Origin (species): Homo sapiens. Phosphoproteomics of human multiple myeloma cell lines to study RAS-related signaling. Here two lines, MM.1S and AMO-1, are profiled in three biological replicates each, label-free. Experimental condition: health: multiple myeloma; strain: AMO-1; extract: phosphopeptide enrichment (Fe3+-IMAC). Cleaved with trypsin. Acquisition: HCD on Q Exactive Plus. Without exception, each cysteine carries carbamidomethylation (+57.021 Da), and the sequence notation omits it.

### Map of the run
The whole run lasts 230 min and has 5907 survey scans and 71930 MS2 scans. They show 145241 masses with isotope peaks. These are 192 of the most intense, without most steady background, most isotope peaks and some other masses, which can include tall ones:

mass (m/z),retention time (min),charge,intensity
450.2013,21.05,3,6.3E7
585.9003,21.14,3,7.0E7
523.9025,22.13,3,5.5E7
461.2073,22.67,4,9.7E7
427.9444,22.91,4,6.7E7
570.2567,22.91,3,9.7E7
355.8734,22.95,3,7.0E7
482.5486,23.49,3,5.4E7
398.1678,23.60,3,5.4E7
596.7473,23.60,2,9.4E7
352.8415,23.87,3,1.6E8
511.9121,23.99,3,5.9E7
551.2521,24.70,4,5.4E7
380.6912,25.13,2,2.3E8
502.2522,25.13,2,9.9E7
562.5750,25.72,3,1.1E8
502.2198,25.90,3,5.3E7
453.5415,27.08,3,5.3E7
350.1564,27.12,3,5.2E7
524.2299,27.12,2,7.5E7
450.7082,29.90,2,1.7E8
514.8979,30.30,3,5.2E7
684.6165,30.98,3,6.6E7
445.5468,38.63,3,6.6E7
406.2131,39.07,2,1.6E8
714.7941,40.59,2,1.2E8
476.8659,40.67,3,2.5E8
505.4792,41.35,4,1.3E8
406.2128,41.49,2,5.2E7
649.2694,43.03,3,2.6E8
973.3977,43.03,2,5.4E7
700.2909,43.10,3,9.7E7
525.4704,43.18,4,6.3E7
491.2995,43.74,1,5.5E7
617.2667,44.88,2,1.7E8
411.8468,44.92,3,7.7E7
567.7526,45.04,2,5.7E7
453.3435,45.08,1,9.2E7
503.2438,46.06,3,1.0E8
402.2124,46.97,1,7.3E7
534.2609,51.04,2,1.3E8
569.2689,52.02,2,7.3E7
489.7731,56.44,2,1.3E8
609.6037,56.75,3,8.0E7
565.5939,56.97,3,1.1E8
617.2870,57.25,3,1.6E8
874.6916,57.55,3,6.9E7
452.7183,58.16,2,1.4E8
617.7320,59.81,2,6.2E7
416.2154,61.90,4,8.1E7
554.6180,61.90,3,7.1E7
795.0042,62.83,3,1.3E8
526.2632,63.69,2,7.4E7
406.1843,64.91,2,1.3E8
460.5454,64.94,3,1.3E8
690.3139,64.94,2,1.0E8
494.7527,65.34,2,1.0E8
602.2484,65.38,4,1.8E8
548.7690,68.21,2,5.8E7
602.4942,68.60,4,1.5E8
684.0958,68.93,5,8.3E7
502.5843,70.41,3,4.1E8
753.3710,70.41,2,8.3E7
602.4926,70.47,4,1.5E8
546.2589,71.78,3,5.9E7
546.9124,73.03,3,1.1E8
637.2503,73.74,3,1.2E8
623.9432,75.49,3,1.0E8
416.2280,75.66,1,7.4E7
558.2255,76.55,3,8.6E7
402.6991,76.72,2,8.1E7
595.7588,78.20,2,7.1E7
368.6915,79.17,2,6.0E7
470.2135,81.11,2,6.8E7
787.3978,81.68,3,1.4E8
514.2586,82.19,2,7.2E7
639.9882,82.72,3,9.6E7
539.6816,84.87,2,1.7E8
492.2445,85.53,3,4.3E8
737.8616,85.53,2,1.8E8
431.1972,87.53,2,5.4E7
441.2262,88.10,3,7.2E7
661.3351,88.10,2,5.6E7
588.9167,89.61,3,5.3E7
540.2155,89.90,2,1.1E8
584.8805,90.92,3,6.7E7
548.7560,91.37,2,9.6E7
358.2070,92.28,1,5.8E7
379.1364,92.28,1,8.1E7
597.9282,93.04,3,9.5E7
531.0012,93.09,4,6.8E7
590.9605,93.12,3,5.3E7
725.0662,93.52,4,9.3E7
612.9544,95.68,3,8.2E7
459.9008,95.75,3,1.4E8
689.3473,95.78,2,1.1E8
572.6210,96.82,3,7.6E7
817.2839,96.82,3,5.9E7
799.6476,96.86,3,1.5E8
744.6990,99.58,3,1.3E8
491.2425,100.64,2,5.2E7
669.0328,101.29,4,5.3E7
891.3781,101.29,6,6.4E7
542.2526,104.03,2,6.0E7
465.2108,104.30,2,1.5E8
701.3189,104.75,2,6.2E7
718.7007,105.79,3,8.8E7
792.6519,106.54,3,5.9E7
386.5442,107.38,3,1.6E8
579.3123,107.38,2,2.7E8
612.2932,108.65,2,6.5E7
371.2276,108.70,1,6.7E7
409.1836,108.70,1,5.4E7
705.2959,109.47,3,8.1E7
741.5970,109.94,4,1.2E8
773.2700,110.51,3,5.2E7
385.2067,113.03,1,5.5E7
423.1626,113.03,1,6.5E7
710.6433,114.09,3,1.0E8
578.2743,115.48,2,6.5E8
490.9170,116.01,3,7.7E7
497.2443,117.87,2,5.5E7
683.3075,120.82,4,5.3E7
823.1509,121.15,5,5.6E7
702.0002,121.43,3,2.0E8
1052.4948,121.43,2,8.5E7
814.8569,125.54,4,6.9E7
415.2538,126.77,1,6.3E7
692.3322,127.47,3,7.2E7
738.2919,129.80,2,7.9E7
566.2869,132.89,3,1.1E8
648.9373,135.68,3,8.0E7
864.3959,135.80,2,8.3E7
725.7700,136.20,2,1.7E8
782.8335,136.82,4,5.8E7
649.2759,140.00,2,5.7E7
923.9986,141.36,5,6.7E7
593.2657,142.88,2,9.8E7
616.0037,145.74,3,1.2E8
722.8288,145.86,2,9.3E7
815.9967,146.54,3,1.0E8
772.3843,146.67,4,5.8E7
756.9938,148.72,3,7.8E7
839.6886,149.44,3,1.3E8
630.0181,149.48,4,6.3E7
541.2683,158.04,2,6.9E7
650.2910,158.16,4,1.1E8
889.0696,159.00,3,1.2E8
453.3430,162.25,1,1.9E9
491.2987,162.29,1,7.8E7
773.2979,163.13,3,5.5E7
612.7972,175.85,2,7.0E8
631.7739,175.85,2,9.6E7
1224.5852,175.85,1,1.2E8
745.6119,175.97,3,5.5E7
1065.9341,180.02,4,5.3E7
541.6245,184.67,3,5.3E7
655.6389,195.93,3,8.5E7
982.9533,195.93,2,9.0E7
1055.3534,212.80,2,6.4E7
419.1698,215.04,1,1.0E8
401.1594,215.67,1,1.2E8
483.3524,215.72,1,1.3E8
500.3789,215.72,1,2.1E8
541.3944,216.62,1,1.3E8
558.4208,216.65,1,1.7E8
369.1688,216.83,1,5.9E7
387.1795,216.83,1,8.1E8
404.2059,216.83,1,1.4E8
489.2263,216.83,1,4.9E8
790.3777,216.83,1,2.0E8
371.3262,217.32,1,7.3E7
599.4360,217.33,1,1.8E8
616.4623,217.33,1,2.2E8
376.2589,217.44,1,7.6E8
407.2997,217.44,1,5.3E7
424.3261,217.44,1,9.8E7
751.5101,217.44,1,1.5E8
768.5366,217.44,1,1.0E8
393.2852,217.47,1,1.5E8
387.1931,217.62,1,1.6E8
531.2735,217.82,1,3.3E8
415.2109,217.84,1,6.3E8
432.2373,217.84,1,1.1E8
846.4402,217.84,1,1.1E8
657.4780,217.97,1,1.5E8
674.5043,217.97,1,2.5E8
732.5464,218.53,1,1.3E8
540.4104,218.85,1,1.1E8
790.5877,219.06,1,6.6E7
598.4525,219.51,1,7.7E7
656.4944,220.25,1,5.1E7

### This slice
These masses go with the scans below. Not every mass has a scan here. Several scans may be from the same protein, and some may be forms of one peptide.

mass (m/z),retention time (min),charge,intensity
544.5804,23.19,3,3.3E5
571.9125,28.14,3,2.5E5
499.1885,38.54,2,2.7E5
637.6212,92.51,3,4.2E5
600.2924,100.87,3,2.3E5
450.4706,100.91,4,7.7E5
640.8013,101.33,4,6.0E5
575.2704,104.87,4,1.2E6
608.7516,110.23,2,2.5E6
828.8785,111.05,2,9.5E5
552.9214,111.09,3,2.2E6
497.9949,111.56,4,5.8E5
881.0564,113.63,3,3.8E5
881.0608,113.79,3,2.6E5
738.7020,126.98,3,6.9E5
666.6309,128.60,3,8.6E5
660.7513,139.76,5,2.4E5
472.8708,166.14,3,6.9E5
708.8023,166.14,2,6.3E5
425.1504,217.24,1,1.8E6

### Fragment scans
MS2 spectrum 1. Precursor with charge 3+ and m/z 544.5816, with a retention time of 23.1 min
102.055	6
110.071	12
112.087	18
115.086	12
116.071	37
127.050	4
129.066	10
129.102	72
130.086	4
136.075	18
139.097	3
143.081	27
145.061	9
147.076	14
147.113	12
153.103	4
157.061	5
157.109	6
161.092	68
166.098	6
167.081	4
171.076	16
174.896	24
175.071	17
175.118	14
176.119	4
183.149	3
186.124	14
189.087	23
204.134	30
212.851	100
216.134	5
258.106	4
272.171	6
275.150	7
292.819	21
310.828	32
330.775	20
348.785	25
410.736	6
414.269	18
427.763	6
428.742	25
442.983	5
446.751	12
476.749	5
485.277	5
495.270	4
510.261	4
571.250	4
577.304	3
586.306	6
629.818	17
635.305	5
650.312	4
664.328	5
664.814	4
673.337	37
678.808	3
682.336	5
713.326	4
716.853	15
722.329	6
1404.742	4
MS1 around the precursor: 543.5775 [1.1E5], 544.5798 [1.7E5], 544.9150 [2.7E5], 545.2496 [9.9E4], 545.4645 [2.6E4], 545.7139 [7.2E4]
Top hit: TSSSSDDSKRS[Phospho]PLGK
Match confidence: moderate
Alternatives: TSSSSDDS[Phospho]KRSPLGK (very weak)
Source protein: Palmitoyltransferase ZDHHC5 (ZDHHC5, Q9C0B5)
Peak identities for the first candidate:
  147.113 y1
  204.134 y2
  414.269 y4
  476.749 y8++
  635.305 y11++
  678.808 y12++
  722.329 y13++
  189.087 b2
  129.102 y1-H2O
  130.086 y1-NH3
  186.124 y2-H2O
  427.763 y8-H3PO4++
  485.277 y9-H3PO4++
  586.306 y11-H3PO4++
  629.818 y12-H3PO4++
  673.337 y13-H3PO4++
  713.326 y13-H2O++
  716.853 y14-H3PO4++
  171.076 b2-H2O
  258.106 b3-H2O
  161.092 a2
  112.087 Imm-R-NH3

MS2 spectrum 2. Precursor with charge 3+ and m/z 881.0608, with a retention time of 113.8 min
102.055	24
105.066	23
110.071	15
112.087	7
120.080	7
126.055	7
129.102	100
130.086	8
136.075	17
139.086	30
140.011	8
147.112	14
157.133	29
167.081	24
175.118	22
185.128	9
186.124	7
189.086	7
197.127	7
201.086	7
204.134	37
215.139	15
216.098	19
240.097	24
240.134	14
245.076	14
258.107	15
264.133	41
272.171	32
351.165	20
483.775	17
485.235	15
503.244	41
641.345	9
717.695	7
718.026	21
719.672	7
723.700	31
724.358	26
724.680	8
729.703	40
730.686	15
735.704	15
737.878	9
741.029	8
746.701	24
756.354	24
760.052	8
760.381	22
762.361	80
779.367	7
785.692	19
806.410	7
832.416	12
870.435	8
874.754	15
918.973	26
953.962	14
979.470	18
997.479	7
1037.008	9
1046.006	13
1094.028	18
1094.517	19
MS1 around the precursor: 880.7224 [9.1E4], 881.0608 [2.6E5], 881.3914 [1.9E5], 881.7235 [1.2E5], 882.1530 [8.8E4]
Top hit: TSS[Phospho]PPSS[Phospho]PQHSPALRDFGKPSDGK as its M+1 isotope
Match confidence: moderate
Alternatives: TSS[Phospho]PPS[Phospho]SPQHSPALRDFGKPSDGK as its M+1 isotope (very weak)
Source protein: PR domain zinc finger protein 2 (PRDM2, Q13029)
Peak identities for the first candidate:
  147.112 y1
  204.134 y2
  503.244 y5
  737.878 y14++
  806.410 y15++
  870.435 y16++
  918.973 y17++
  1046.006 y19++
  1094.517 y20++
  762.361 y21+++
  189.086 b2
  129.102 y1-H2O
  130.086 y1-NH3
  186.124 y2-H2O
  485.235 y5-H2O
  258.107 b3-H3PO4
  110.071 Imm-H
  112.087 Imm-R-NH3
  120.080 Imm-F

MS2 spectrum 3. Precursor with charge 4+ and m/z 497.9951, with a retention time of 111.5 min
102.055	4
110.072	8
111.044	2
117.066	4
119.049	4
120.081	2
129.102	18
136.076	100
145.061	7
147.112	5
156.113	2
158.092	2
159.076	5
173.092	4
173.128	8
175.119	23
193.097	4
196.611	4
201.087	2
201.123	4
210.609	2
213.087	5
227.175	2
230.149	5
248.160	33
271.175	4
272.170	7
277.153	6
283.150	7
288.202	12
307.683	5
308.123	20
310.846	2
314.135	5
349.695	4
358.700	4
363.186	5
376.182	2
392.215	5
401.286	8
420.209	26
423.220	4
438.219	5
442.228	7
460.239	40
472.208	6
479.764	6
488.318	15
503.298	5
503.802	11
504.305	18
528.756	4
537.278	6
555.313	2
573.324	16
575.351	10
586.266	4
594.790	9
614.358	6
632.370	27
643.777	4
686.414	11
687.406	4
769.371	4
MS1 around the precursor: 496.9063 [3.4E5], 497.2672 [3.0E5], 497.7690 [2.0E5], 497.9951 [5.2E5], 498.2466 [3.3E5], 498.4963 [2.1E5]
Top hit: RGS[Phospho]HPKAELDDAGSSLLR
Match confidence: very strong
Source protein: Proline-rich transmembrane protein 3 (PRRT3, Q5FWE3)
Peak identities:
  175.119 y1
  288.202 y2
  401.286 y3
  488.318 y4
  575.351 y5
  632.370 y6
  308.123 b5++
  472.208 b8++
  528.756 b9++
  586.266 b10++
  643.777 b11++
  158.092 y1-NH3
  271.175 y2-NH3
  614.358 y6-H2O
  307.683 y6-H2O++
  283.150 b3-H3PO4
  420.209 b4-H3PO4
  210.609 b4-H3PO4++
  358.700 b7-H3PO4++
  423.220 b8-H3PO4++
  479.764 b9-H3PO4++
  537.278 b10-H3PO4++
  594.790 b11-H3PO4++
  102.055 Imm-E
  110.072 Imm-H

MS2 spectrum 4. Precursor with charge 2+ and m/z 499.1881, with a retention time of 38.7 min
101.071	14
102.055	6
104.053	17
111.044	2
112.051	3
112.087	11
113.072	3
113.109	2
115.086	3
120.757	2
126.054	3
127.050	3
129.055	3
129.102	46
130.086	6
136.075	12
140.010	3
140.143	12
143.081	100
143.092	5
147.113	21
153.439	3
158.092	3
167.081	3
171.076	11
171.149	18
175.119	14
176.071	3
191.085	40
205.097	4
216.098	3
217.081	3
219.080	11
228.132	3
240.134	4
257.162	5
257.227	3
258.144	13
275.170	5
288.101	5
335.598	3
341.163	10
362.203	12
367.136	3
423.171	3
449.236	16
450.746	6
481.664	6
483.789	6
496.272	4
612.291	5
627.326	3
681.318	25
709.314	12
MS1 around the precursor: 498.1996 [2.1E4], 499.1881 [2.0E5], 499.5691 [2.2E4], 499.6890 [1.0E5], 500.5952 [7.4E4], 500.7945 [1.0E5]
Top hit: SMS[Phospho]YSSQK
Match confidence: very strong
Source protein: Palmitoyltransferase ZDHHC5 (ZDHHC5, Q9C0B5)
Peak identities:
  147.113 y1
  275.170 y2
  362.203 y3
  449.236 y4
  612.291 y5
  219.080 b2
  129.102 y1-H2O
  130.086 y1-NH3
  257.162 y2-H2O
  258.144 y2-NH3
  681.318 y6-H3PO4
  341.163 y6-H3PO4++
  288.101 b3-H3PO4
  191.085 a2
  101.071 Imm-Q
  104.053 Imm-M
  136.075 Imm-Y

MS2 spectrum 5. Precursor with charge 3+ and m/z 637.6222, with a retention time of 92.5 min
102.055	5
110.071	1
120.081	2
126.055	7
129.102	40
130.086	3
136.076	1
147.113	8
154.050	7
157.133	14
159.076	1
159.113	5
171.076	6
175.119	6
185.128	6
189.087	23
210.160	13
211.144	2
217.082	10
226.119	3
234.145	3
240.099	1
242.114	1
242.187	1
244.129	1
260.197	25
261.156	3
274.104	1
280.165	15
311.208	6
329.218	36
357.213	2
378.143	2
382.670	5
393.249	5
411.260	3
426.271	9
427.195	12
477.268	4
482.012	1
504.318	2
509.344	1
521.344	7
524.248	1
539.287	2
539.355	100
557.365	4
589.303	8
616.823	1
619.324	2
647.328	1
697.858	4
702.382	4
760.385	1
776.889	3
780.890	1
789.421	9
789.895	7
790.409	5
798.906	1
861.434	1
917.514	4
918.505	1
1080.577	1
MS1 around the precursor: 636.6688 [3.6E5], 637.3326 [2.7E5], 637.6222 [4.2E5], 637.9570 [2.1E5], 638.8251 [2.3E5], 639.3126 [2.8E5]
Top hit: SEGTTS[Phospho]TSYKSLANQTR
Match confidence: very weak
Alternatives: SEGT[Phospho]TSTSYKSLANQTR (very weak); SEGTT[Phospho]STSYKSLANQTR (very weak); SEGTTSTS[Phospho]YKSLANQTR (very weak)
Source protein: Palmitoyltransferase ZDHHC5 (ZDHHC5, Q9C0B5)
Peak identities for the first candidate:
  175.119 y1
  589.303 y5
  702.382 y6
  789.421 y7
  917.514 y8
  1080.577 y9
  217.082 b2
  274.104 b3
  798.906 y15-H3PO4++
  189.087 a2
  102.055 Imm-E
  136.076 Imm-Y

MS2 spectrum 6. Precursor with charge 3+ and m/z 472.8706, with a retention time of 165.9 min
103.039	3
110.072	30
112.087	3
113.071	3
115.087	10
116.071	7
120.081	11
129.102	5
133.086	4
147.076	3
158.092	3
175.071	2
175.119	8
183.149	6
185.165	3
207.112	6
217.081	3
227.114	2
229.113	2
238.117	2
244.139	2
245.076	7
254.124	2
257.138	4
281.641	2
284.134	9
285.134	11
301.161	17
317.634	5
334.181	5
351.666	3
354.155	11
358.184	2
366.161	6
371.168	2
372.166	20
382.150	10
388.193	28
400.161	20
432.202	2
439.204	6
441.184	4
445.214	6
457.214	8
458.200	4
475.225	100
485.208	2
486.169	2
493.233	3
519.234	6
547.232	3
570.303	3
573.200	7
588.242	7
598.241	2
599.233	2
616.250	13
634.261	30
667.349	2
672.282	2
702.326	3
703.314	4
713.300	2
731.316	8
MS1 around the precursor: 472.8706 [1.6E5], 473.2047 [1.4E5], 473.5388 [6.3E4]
Top hit: SFHFDPLSSGS[Phospho]R
Match confidence: strong
Source protein: Palmitoyltransferase ZDHHC5 (ZDHHC5, Q9C0B5)
Peak identities:
  175.119 y1
  486.169 y4
  573.200 y5
  372.166 b3
  519.234 b4
  634.261 b5
  317.634 b5++
  731.316 b6
  366.161 b6++
  158.092 y1-NH3
  244.139 y2-H3PO4
  301.161 y3-H3PO4
  388.193 y4-H3PO4
  475.225 y5-H3PO4
  238.117 y5-H3PO4++
  354.155 b3-H2O
  616.250 b5-H2O
  713.300 b6-H2O
  457.214 b8-H2O++
  207.112 a2
  703.314 a6
  147.076 SS-CO internal
  175.071 SS internal
  257.138 FH-CO internal
  285.134 FH internal
  400.161 HFD internal
  432.202 FHF internal
  547.232 FHFD internal
  110.072 Imm-H
  112.087 Imm-R-NH3
  120.081 Imm-F

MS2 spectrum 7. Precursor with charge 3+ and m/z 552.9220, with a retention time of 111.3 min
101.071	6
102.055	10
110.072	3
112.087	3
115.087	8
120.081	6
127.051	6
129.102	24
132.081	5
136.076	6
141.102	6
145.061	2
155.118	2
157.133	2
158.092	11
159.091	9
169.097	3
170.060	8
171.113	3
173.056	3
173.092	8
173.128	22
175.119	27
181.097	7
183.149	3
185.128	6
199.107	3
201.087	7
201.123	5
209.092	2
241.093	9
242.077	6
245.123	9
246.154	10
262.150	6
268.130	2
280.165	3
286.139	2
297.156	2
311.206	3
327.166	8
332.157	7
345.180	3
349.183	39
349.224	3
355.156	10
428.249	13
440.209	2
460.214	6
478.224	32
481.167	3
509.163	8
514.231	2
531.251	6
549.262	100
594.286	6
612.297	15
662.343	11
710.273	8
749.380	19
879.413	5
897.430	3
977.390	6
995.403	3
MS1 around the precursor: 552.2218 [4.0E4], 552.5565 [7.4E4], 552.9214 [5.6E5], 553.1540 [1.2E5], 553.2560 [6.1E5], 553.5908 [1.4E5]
Top hit: GDS[Phospho]LKEPTSIAESSR
Match confidence: very strong
Source protein: Palmitoyltransferase ZDHHC5 (ZDHHC5, Q9C0B5)
Peak identities:
  175.119 y1
  262.150 y2
  349.183 y3
  478.224 y4
  549.262 y5
  662.343 y6
  749.380 y7
  173.056 b2
  710.273 b6
  995.403 b9
  158.092 y1-NH3
  245.123 y2-NH3
  332.157 y3-NH3
  460.214 y4-H2O
  531.251 y5-H2O
  242.077 b3-H3PO4
  355.156 b4-H3PO4
  612.297 b6-H3PO4
  897.430 b9-H3PO4
  977.390 b9-H2O
  145.061 a2
  157.133 IA-CO internal
  171.113 PT-CO internal
  173.092 AE-CO internal
  173.128 SI-CO internal
  181.097 PT-H2O internal
  185.128 IA internal
  199.107 PT internal
  201.087 AE internal
  201.123 SI internal
  268.130 PTS-H2O internal
  286.139 PTS internal
  102.055 Imm-E
  112.087 Imm-R-NH3

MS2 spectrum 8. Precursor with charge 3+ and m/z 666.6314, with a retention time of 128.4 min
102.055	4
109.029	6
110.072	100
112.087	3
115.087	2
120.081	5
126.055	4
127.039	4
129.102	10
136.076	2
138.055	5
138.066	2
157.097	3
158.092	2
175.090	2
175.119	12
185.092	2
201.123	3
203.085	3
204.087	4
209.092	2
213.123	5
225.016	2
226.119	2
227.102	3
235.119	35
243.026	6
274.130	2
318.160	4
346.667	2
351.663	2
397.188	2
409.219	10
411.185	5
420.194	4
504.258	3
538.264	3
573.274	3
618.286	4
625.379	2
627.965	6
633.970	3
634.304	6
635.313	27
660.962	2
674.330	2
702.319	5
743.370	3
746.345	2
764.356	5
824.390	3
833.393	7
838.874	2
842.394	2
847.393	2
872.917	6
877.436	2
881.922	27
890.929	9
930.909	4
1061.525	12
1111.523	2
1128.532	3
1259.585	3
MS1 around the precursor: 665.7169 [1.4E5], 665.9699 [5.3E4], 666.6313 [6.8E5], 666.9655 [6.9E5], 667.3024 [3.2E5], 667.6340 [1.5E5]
Top hit: HPSYRS[Phospho]EPSLEPESFR
Match confidence: strong
Alternatives: HPS[Phospho]YRSEPSLEPESFR (very weak)
Source protein: Palmitoyltransferase ZDHHC5 (ZDHHC5, Q9C0B5)
Peak identities for the first candidate:
  175.119 y1
  409.219 y3
  538.264 y4
  635.313 y5
  318.160 y5++
  764.356 y6
  877.436 y7
  1061.525 y9
  838.874 y13++
  930.909 y15++
  235.119 b2
  158.092 y1-NH3
  618.286 y5-NH3
  746.345 y6-H2O
  1259.585 y11-H3PO4
  833.393 y14-H3PO4++
  881.922 y15-H3PO4++
  420.194 b7-H3PO4++
  633.970 p-H3PO4+++
  157.097 PS-CO internal
  185.092 PS internal
  201.123 SL internal
  209.092 EP-H2O internal
  227.102 EP internal
  504.258 PSYR internal
  102.055 Imm-E
  110.072 Imm-H
  112.087 Imm-R-NH3
  120.081 Imm-F
  136.076 Imm-Y

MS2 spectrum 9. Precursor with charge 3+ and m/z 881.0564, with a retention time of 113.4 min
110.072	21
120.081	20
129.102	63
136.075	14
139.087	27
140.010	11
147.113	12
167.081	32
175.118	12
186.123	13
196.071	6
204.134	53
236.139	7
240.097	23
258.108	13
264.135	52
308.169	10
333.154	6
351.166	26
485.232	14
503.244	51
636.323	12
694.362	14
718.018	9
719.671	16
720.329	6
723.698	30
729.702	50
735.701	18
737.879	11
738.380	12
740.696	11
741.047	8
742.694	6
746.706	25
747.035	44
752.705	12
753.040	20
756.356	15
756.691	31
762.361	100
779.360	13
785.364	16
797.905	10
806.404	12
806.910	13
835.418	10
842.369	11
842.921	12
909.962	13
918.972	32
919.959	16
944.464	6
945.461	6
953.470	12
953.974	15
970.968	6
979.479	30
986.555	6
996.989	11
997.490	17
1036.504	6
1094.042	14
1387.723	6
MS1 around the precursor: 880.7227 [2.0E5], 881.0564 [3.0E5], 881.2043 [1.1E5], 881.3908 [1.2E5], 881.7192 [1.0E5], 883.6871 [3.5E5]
Top hit: TSS[Phospho]PPSS[Phospho]PQHSPALRDFGKPSDGK as its M+1 isotope
Match confidence: weak
Alternatives: TS[Phospho]SPPSS[Phospho]PQHSPALRDFGKPSDGK as its M+1 isotope (very weak); T[Phospho]SSPPSS[Phospho]PQHSPALRDFGKPSDGK as its M+1 isotope (very weak)
Source protein: PR domain zinc finger protein 2 (PRDM2, Q13029)
Peak identities for the first candidate:
  147.113 y1
  204.134 y2
  503.244 y5
  835.418 y8
  1387.723 y13
  694.362 y13++
  737.879 y14++
  806.404 y15++
  918.972 y17++
  762.361 y21+++
  129.102 y1-H2O
  186.123 y2-H2O
  485.232 y5-H2O
  797.905 y15-NH3++
  909.962 y17-H2O++
  953.470 y18-H3PO4++
  996.989 y19-H3PO4++
  1094.042 y21-H3PO4++
  258.108 b3-H3PO4
  110.072 Imm-H
  120.081 Imm-F
  738.380 y14++ isotope
  806.910 y15++ isotope
  953.974 y18-H3PO4++ isotope
  997.490 y19-H3PO4++ isotope

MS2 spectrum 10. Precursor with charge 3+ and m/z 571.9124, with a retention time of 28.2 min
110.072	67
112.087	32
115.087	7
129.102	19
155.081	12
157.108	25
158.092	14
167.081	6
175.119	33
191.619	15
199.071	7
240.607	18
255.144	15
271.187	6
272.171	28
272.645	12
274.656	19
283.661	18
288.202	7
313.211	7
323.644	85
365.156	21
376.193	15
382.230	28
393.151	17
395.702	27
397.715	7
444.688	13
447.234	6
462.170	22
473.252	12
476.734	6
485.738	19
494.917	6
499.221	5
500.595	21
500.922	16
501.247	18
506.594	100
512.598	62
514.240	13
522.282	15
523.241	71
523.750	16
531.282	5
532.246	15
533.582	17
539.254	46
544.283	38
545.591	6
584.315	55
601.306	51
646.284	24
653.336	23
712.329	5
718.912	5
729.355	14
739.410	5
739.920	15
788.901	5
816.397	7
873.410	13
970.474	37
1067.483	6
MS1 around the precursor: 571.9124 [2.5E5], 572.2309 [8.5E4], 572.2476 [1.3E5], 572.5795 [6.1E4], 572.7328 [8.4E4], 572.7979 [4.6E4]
Top hit: RRS[Phospho]PS[Phospho]PGSQGPAGSGR
Match confidence: very strong
Source protein: Isoform 4 of RNA polymerase II subunit A C-terminal domain phosphatase (CTDP1, Q9Y5B0-4)
Peak identities:
  175.119 y1
  376.193 y4
  447.234 y5
  544.283 y6
  272.645 y6++
  601.306 y7
  729.355 y8
  816.397 y9
  873.410 y10
  970.474 y11
  485.738 y11++
  313.211 b2
  157.108 b2++
  240.607 b3++
  158.092 y1-NH3
  712.329 y8-NH3
  476.734 y11-H2O++
  382.230 b3-H3PO4
  191.619 b3-H3PO4++
  646.284 b5-H3PO4
  323.644 b5-H3PO4++
  539.254 p-H3PO4+++
  112.087 Imm-R-NH3

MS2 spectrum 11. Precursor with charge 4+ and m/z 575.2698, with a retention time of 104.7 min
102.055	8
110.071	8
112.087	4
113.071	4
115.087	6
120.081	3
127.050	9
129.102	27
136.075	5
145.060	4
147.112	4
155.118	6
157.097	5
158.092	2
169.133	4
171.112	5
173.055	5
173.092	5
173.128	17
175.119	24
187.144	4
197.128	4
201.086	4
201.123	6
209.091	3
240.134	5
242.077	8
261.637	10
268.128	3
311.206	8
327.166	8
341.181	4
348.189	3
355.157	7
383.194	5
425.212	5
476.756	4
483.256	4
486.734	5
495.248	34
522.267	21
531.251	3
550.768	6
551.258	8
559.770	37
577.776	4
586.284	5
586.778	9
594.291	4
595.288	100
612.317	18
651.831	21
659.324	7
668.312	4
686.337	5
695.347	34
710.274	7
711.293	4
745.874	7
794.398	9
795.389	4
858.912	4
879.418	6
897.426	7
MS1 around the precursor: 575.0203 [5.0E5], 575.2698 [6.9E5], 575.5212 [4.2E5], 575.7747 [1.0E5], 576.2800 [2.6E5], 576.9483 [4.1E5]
Top hit: GDS[Phospho]LKEPTSIAESSRHPSYR as its M+1 isotope
Match confidence: very strong
Source protein: Palmitoyltransferase ZDHHC5 (ZDHHC5, Q9C0B5)
Peak identities:
  175.119 y1
  425.212 y3
  522.267 y4
  261.637 y4++
  659.324 y5
  495.248 y8++
  559.770 y9++
  595.288 y10++
  651.831 y11++
  695.347 y12++
  745.874 y13++
  794.398 y14++
  858.912 y15++
  173.055 b2
  710.274 b6
  158.092 y1-NH3
  486.734 y8-NH3++
  550.768 y9-H2O++
  551.258 y9-NH3++
  586.284 y10-H2O++
  586.778 y10-NH3++
  686.337 y12-H2O++
  242.077 b3-H3PO4
  355.157 b4-H3PO4
  483.256 b5-H3PO4
  897.426 b9-H3PO4
  145.060 a2
  173.092 AE-CO internal
  173.128 SI-CO internal
  201.086 AE internal
  201.123 SI internal
  102.055 Imm-E
  110.071 Imm-H
  112.087 Imm-R-NH3
  136.075 Imm-Y

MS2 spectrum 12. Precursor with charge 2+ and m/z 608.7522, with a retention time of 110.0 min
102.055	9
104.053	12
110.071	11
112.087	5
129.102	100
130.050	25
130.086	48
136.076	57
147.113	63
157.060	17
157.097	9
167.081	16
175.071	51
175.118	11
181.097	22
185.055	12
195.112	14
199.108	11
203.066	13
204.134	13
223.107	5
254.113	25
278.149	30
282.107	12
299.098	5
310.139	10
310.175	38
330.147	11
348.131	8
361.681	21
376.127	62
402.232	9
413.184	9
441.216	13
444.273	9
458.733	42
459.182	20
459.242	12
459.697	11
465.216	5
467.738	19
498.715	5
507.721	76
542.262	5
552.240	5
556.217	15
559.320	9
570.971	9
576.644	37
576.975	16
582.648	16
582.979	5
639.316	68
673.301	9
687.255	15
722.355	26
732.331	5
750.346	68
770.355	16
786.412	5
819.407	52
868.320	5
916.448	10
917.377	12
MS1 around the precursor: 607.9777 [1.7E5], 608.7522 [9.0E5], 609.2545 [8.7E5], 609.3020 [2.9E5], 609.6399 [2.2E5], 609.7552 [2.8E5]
Top hit: DSPPT[Phospho]PTMYK
Match confidence: very strong
Source protein: Palmitoyltransferase ZDHHC5 (ZDHHC5, Q9C0B5)
Peak identities:
  147.113 y1
  310.175 y2
  441.216 y3
  542.262 y4
  639.316 y5
  917.377 y7
  507.721 y8++
  203.066 b2
  129.102 y1-H2O
  130.086 y1-NH3
  722.355 y6-H3PO4
  361.681 y6-H3PO4++
  819.407 y7-H3PO4
  458.733 y8-H3PO4++
  498.715 y8-H2O++
  185.055 b2-H2O
  282.107 b3-H2O
  175.071 a2
  181.097 PT-H2O internal
  195.112 PP internal
  199.108 PT internal
  330.147 PTM internal
  376.127 PPT[Phospho] internal
  104.053 Imm-M
  136.076 Imm-Y

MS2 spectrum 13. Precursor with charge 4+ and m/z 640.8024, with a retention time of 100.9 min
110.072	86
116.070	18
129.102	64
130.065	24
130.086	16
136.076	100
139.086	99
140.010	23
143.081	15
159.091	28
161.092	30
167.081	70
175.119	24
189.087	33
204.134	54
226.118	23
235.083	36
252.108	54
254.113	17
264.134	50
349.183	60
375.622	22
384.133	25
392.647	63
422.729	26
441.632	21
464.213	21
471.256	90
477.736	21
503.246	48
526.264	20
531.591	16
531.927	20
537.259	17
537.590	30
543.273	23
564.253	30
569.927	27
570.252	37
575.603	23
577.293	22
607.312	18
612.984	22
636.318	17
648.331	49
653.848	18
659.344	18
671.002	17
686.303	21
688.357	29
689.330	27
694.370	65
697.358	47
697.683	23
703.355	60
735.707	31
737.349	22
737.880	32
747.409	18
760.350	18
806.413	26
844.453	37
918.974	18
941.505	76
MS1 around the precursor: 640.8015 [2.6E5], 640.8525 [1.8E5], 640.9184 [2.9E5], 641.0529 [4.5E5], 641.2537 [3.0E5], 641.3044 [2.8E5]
Top hit: TSSPPSS[Phospho]PQHSPALRDFGKPSDGK
Match confidence: weak
Alternatives: TSS[Phospho]PPSSPQHSPALRDFGKPSDGK (weak); TSSPPS[Phospho]SPQHSPALRDFGKPSDGK (very weak)
Source protein: PR domain zinc finger protein 2 (PRDM2, Q13029)
Peak identities for the first candidate:
  204.134 y2
  503.246 y5
  688.357 y7
  694.370 y13++
  737.880 y14++
  806.413 y15++
  918.974 y17++
  612.984 y17+++
  189.087 b2
  129.102 y1-H2O
  130.086 y1-NH3
  161.092 a2
  110.072 Imm-H

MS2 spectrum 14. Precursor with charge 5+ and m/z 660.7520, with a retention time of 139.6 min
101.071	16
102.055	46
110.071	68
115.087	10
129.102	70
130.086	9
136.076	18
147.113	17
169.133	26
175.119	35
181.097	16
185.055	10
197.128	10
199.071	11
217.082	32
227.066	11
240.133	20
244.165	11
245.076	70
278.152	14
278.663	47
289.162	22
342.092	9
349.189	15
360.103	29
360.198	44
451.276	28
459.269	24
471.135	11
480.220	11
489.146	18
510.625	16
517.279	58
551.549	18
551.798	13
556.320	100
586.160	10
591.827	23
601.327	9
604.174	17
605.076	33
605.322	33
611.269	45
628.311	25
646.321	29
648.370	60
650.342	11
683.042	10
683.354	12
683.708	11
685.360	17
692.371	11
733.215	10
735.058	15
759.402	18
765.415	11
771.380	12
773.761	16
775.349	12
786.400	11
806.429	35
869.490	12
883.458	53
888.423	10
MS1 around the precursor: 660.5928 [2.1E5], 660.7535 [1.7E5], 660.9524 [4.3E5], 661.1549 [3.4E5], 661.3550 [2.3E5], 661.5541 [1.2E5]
Top hit: KPRS[Phospho]PPRALVLPHIASHHQVDPTEPVGGAR
Match confidence: strong
Source protein: Retrotransposon-derived protein PEG10 (PEG10, Q86TG7)
Peak identities:
  175.119 y1
  360.198 y4
  459.269 y5
  556.320 y6
  278.663 y6++
  685.360 y7
  786.400 y8
  883.458 y9
  591.827 b10++
  648.370 b11++
  765.415 b13++
  510.625 b13+++
  692.371 b18+++
  735.058 b19+++
  806.429 b21+++
  451.276 b4-H3PO4
  480.220 HQVD internal
  101.071 Imm-Q
  102.055 Imm-E
  110.071 Imm-H

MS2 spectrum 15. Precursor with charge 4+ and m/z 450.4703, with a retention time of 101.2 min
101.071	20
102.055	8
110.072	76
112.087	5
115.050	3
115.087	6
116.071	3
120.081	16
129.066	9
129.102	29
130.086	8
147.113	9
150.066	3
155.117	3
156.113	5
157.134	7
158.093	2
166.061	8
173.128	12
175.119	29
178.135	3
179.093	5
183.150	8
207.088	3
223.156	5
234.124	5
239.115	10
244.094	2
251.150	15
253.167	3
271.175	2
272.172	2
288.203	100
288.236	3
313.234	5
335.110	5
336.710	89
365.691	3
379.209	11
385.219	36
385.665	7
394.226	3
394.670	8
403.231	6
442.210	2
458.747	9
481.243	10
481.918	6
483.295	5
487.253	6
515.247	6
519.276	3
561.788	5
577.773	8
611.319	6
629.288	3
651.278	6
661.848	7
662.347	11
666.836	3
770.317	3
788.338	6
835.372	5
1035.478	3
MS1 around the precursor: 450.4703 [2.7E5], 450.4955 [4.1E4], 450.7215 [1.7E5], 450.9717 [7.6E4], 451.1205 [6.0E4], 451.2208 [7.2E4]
Top hit: GALHTVS[Phospho]HEDIRDIR
Match confidence: very strong
Source protein: Liprin-alpha-1 (PPFIA1, Q13136)
Peak identities:
  175.119 y1
  288.203 y2
  403.231 y3
  336.710 y5++
  394.226 y6++
  458.747 y7++
  129.066 b2
  379.209 b4
  158.093 y1-NH3
  271.175 y2-NH3
  385.219 y3-H2O
  561.788 y9-H3PO4++
  611.319 y10-H3PO4++
  661.848 y11-H3PO4++
  515.247 b10-H3PO4++
  101.071 a2
  223.156 LH-CO internal
  239.115 HT internal
  251.150 LH internal
  102.055 Imm-E
  110.072 Imm-H
  112.087 Imm-R-NH3
  662.347 y11-H3PO4++ isotope

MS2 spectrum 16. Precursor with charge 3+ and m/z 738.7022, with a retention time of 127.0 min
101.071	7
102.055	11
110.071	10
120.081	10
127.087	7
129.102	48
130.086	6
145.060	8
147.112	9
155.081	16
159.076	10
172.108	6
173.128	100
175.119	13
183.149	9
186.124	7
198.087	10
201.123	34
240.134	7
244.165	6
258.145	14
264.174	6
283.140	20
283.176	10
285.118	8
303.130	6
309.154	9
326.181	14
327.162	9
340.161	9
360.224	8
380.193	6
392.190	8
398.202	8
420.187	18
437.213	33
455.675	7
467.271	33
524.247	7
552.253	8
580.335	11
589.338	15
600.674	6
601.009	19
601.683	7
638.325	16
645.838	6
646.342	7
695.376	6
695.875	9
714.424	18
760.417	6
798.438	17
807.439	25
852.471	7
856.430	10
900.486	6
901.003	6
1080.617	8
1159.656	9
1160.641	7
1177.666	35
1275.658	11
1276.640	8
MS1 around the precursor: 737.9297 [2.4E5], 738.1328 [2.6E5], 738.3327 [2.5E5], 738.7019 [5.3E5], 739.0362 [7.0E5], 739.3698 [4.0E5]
Top hit: SLGSASPGPGQPPLSS[Phospho]PTRGGVK
Match confidence: moderate
Alternatives: SLGSASPGPGQPPLS[Phospho]SPTRGGVK (very weak)
Source protein: Palmitoyltransferase ZDHHC5 (ZDHHC5, Q9C0B5)
Peak identities for the first candidate:
  147.112 y1
  360.224 y4
  714.424 y7
  638.325 y12++
  856.430 y17++
  201.123 b2
  258.145 b3
  129.102 y1-H2O
  130.086 y1-NH3
  1080.617 y11-H3PO4
  1177.666 y12-H3PO4
  589.338 y12-H3PO4++
  807.439 y17-H3PO4++
  240.134 b3-H2O
  327.162 b4-H2O
  398.202 b5-H2O
  173.128 a2
  283.140 PGQ internal
  303.130 GSAS internal
  309.154 PGPG internal
  340.161 GPGQ internal
  380.193 PGQP internal
  437.213 PGPGQ internal
  101.071 Imm-Q

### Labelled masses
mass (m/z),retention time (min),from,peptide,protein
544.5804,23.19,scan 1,TSSSSDDSKRS[Phospho]PLGK (site uncertain),ZDHHC5
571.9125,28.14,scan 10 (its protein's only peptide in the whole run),RRS[Phospho]PS[Phospho]PGSQGPAGSGR,CTDP1 (rests on one peptide)
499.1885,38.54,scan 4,SMS[Phospho]YSSQK,ZDHHC5
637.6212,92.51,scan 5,SEGTTS[Phospho]TSYKSLANQTR (site uncertain),ZDHHC5
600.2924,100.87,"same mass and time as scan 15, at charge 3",GALHTVS[Phospho]HEDIRDIR,PPFIA1
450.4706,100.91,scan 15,GALHTVS[Phospho]HEDIRDIR,PPFIA1
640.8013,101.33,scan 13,TSSPPSS[Phospho]PQHSPALRDFGKPSDGK (site uncertain),PRDM2
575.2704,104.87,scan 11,GDS[Phospho]LKEPTSIAESSRHPSYR as its M+1 isotope,ZDHHC5
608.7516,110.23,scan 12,DSPPT[Phospho]PTMYK,ZDHHC5
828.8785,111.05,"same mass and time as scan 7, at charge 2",GDS[Phospho]LKEPTSIAESSR,ZDHHC5
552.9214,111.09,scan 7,GDS[Phospho]LKEPTSIAESSR,ZDHHC5
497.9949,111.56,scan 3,RGS[Phospho]HPKAELDDAGSSLLR,PRRT3
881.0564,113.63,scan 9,TSS[Phospho]PPSS[Phospho]PQHSPALRDFGKPSDGK as its M+1 isotope (site uncertain),PRDM2
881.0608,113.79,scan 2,TSS[Phospho]PPSS[Phospho]PQHSPALRDFGKPSDGK as its M+1 isotope (site uncertain),PRDM2
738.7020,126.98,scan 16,SLGSASPGPGQPPLSS[Phospho]PTRGGVK (site uncertain),ZDHHC5
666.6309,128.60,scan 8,HPSYRS[Phospho]EPSLEPESFR (site uncertain),ZDHHC5
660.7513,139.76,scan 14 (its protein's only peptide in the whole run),KPRS[Phospho]PPRALVLPHIASHHQVDPTEPVGGAR,PEG10 (rests on one peptide)
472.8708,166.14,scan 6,SFHFDPLSSGS[Phospho]R,ZDHHC5
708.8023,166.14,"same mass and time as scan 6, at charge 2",SFHFDPLSSGS[Phospho]R,ZDHHC5
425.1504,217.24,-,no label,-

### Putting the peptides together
- Scans 1, 4, 5, 6, 7, 8, 11, 12 and 16: 9 peptides of Palmitoyltransferase ZDHHC5 (ZDHHC5, Q9C0B5). These scans cover residues 344-353, 378-408, 415-426, 448-464, 583-597, 634-641 and 679-701 of its 715 residues.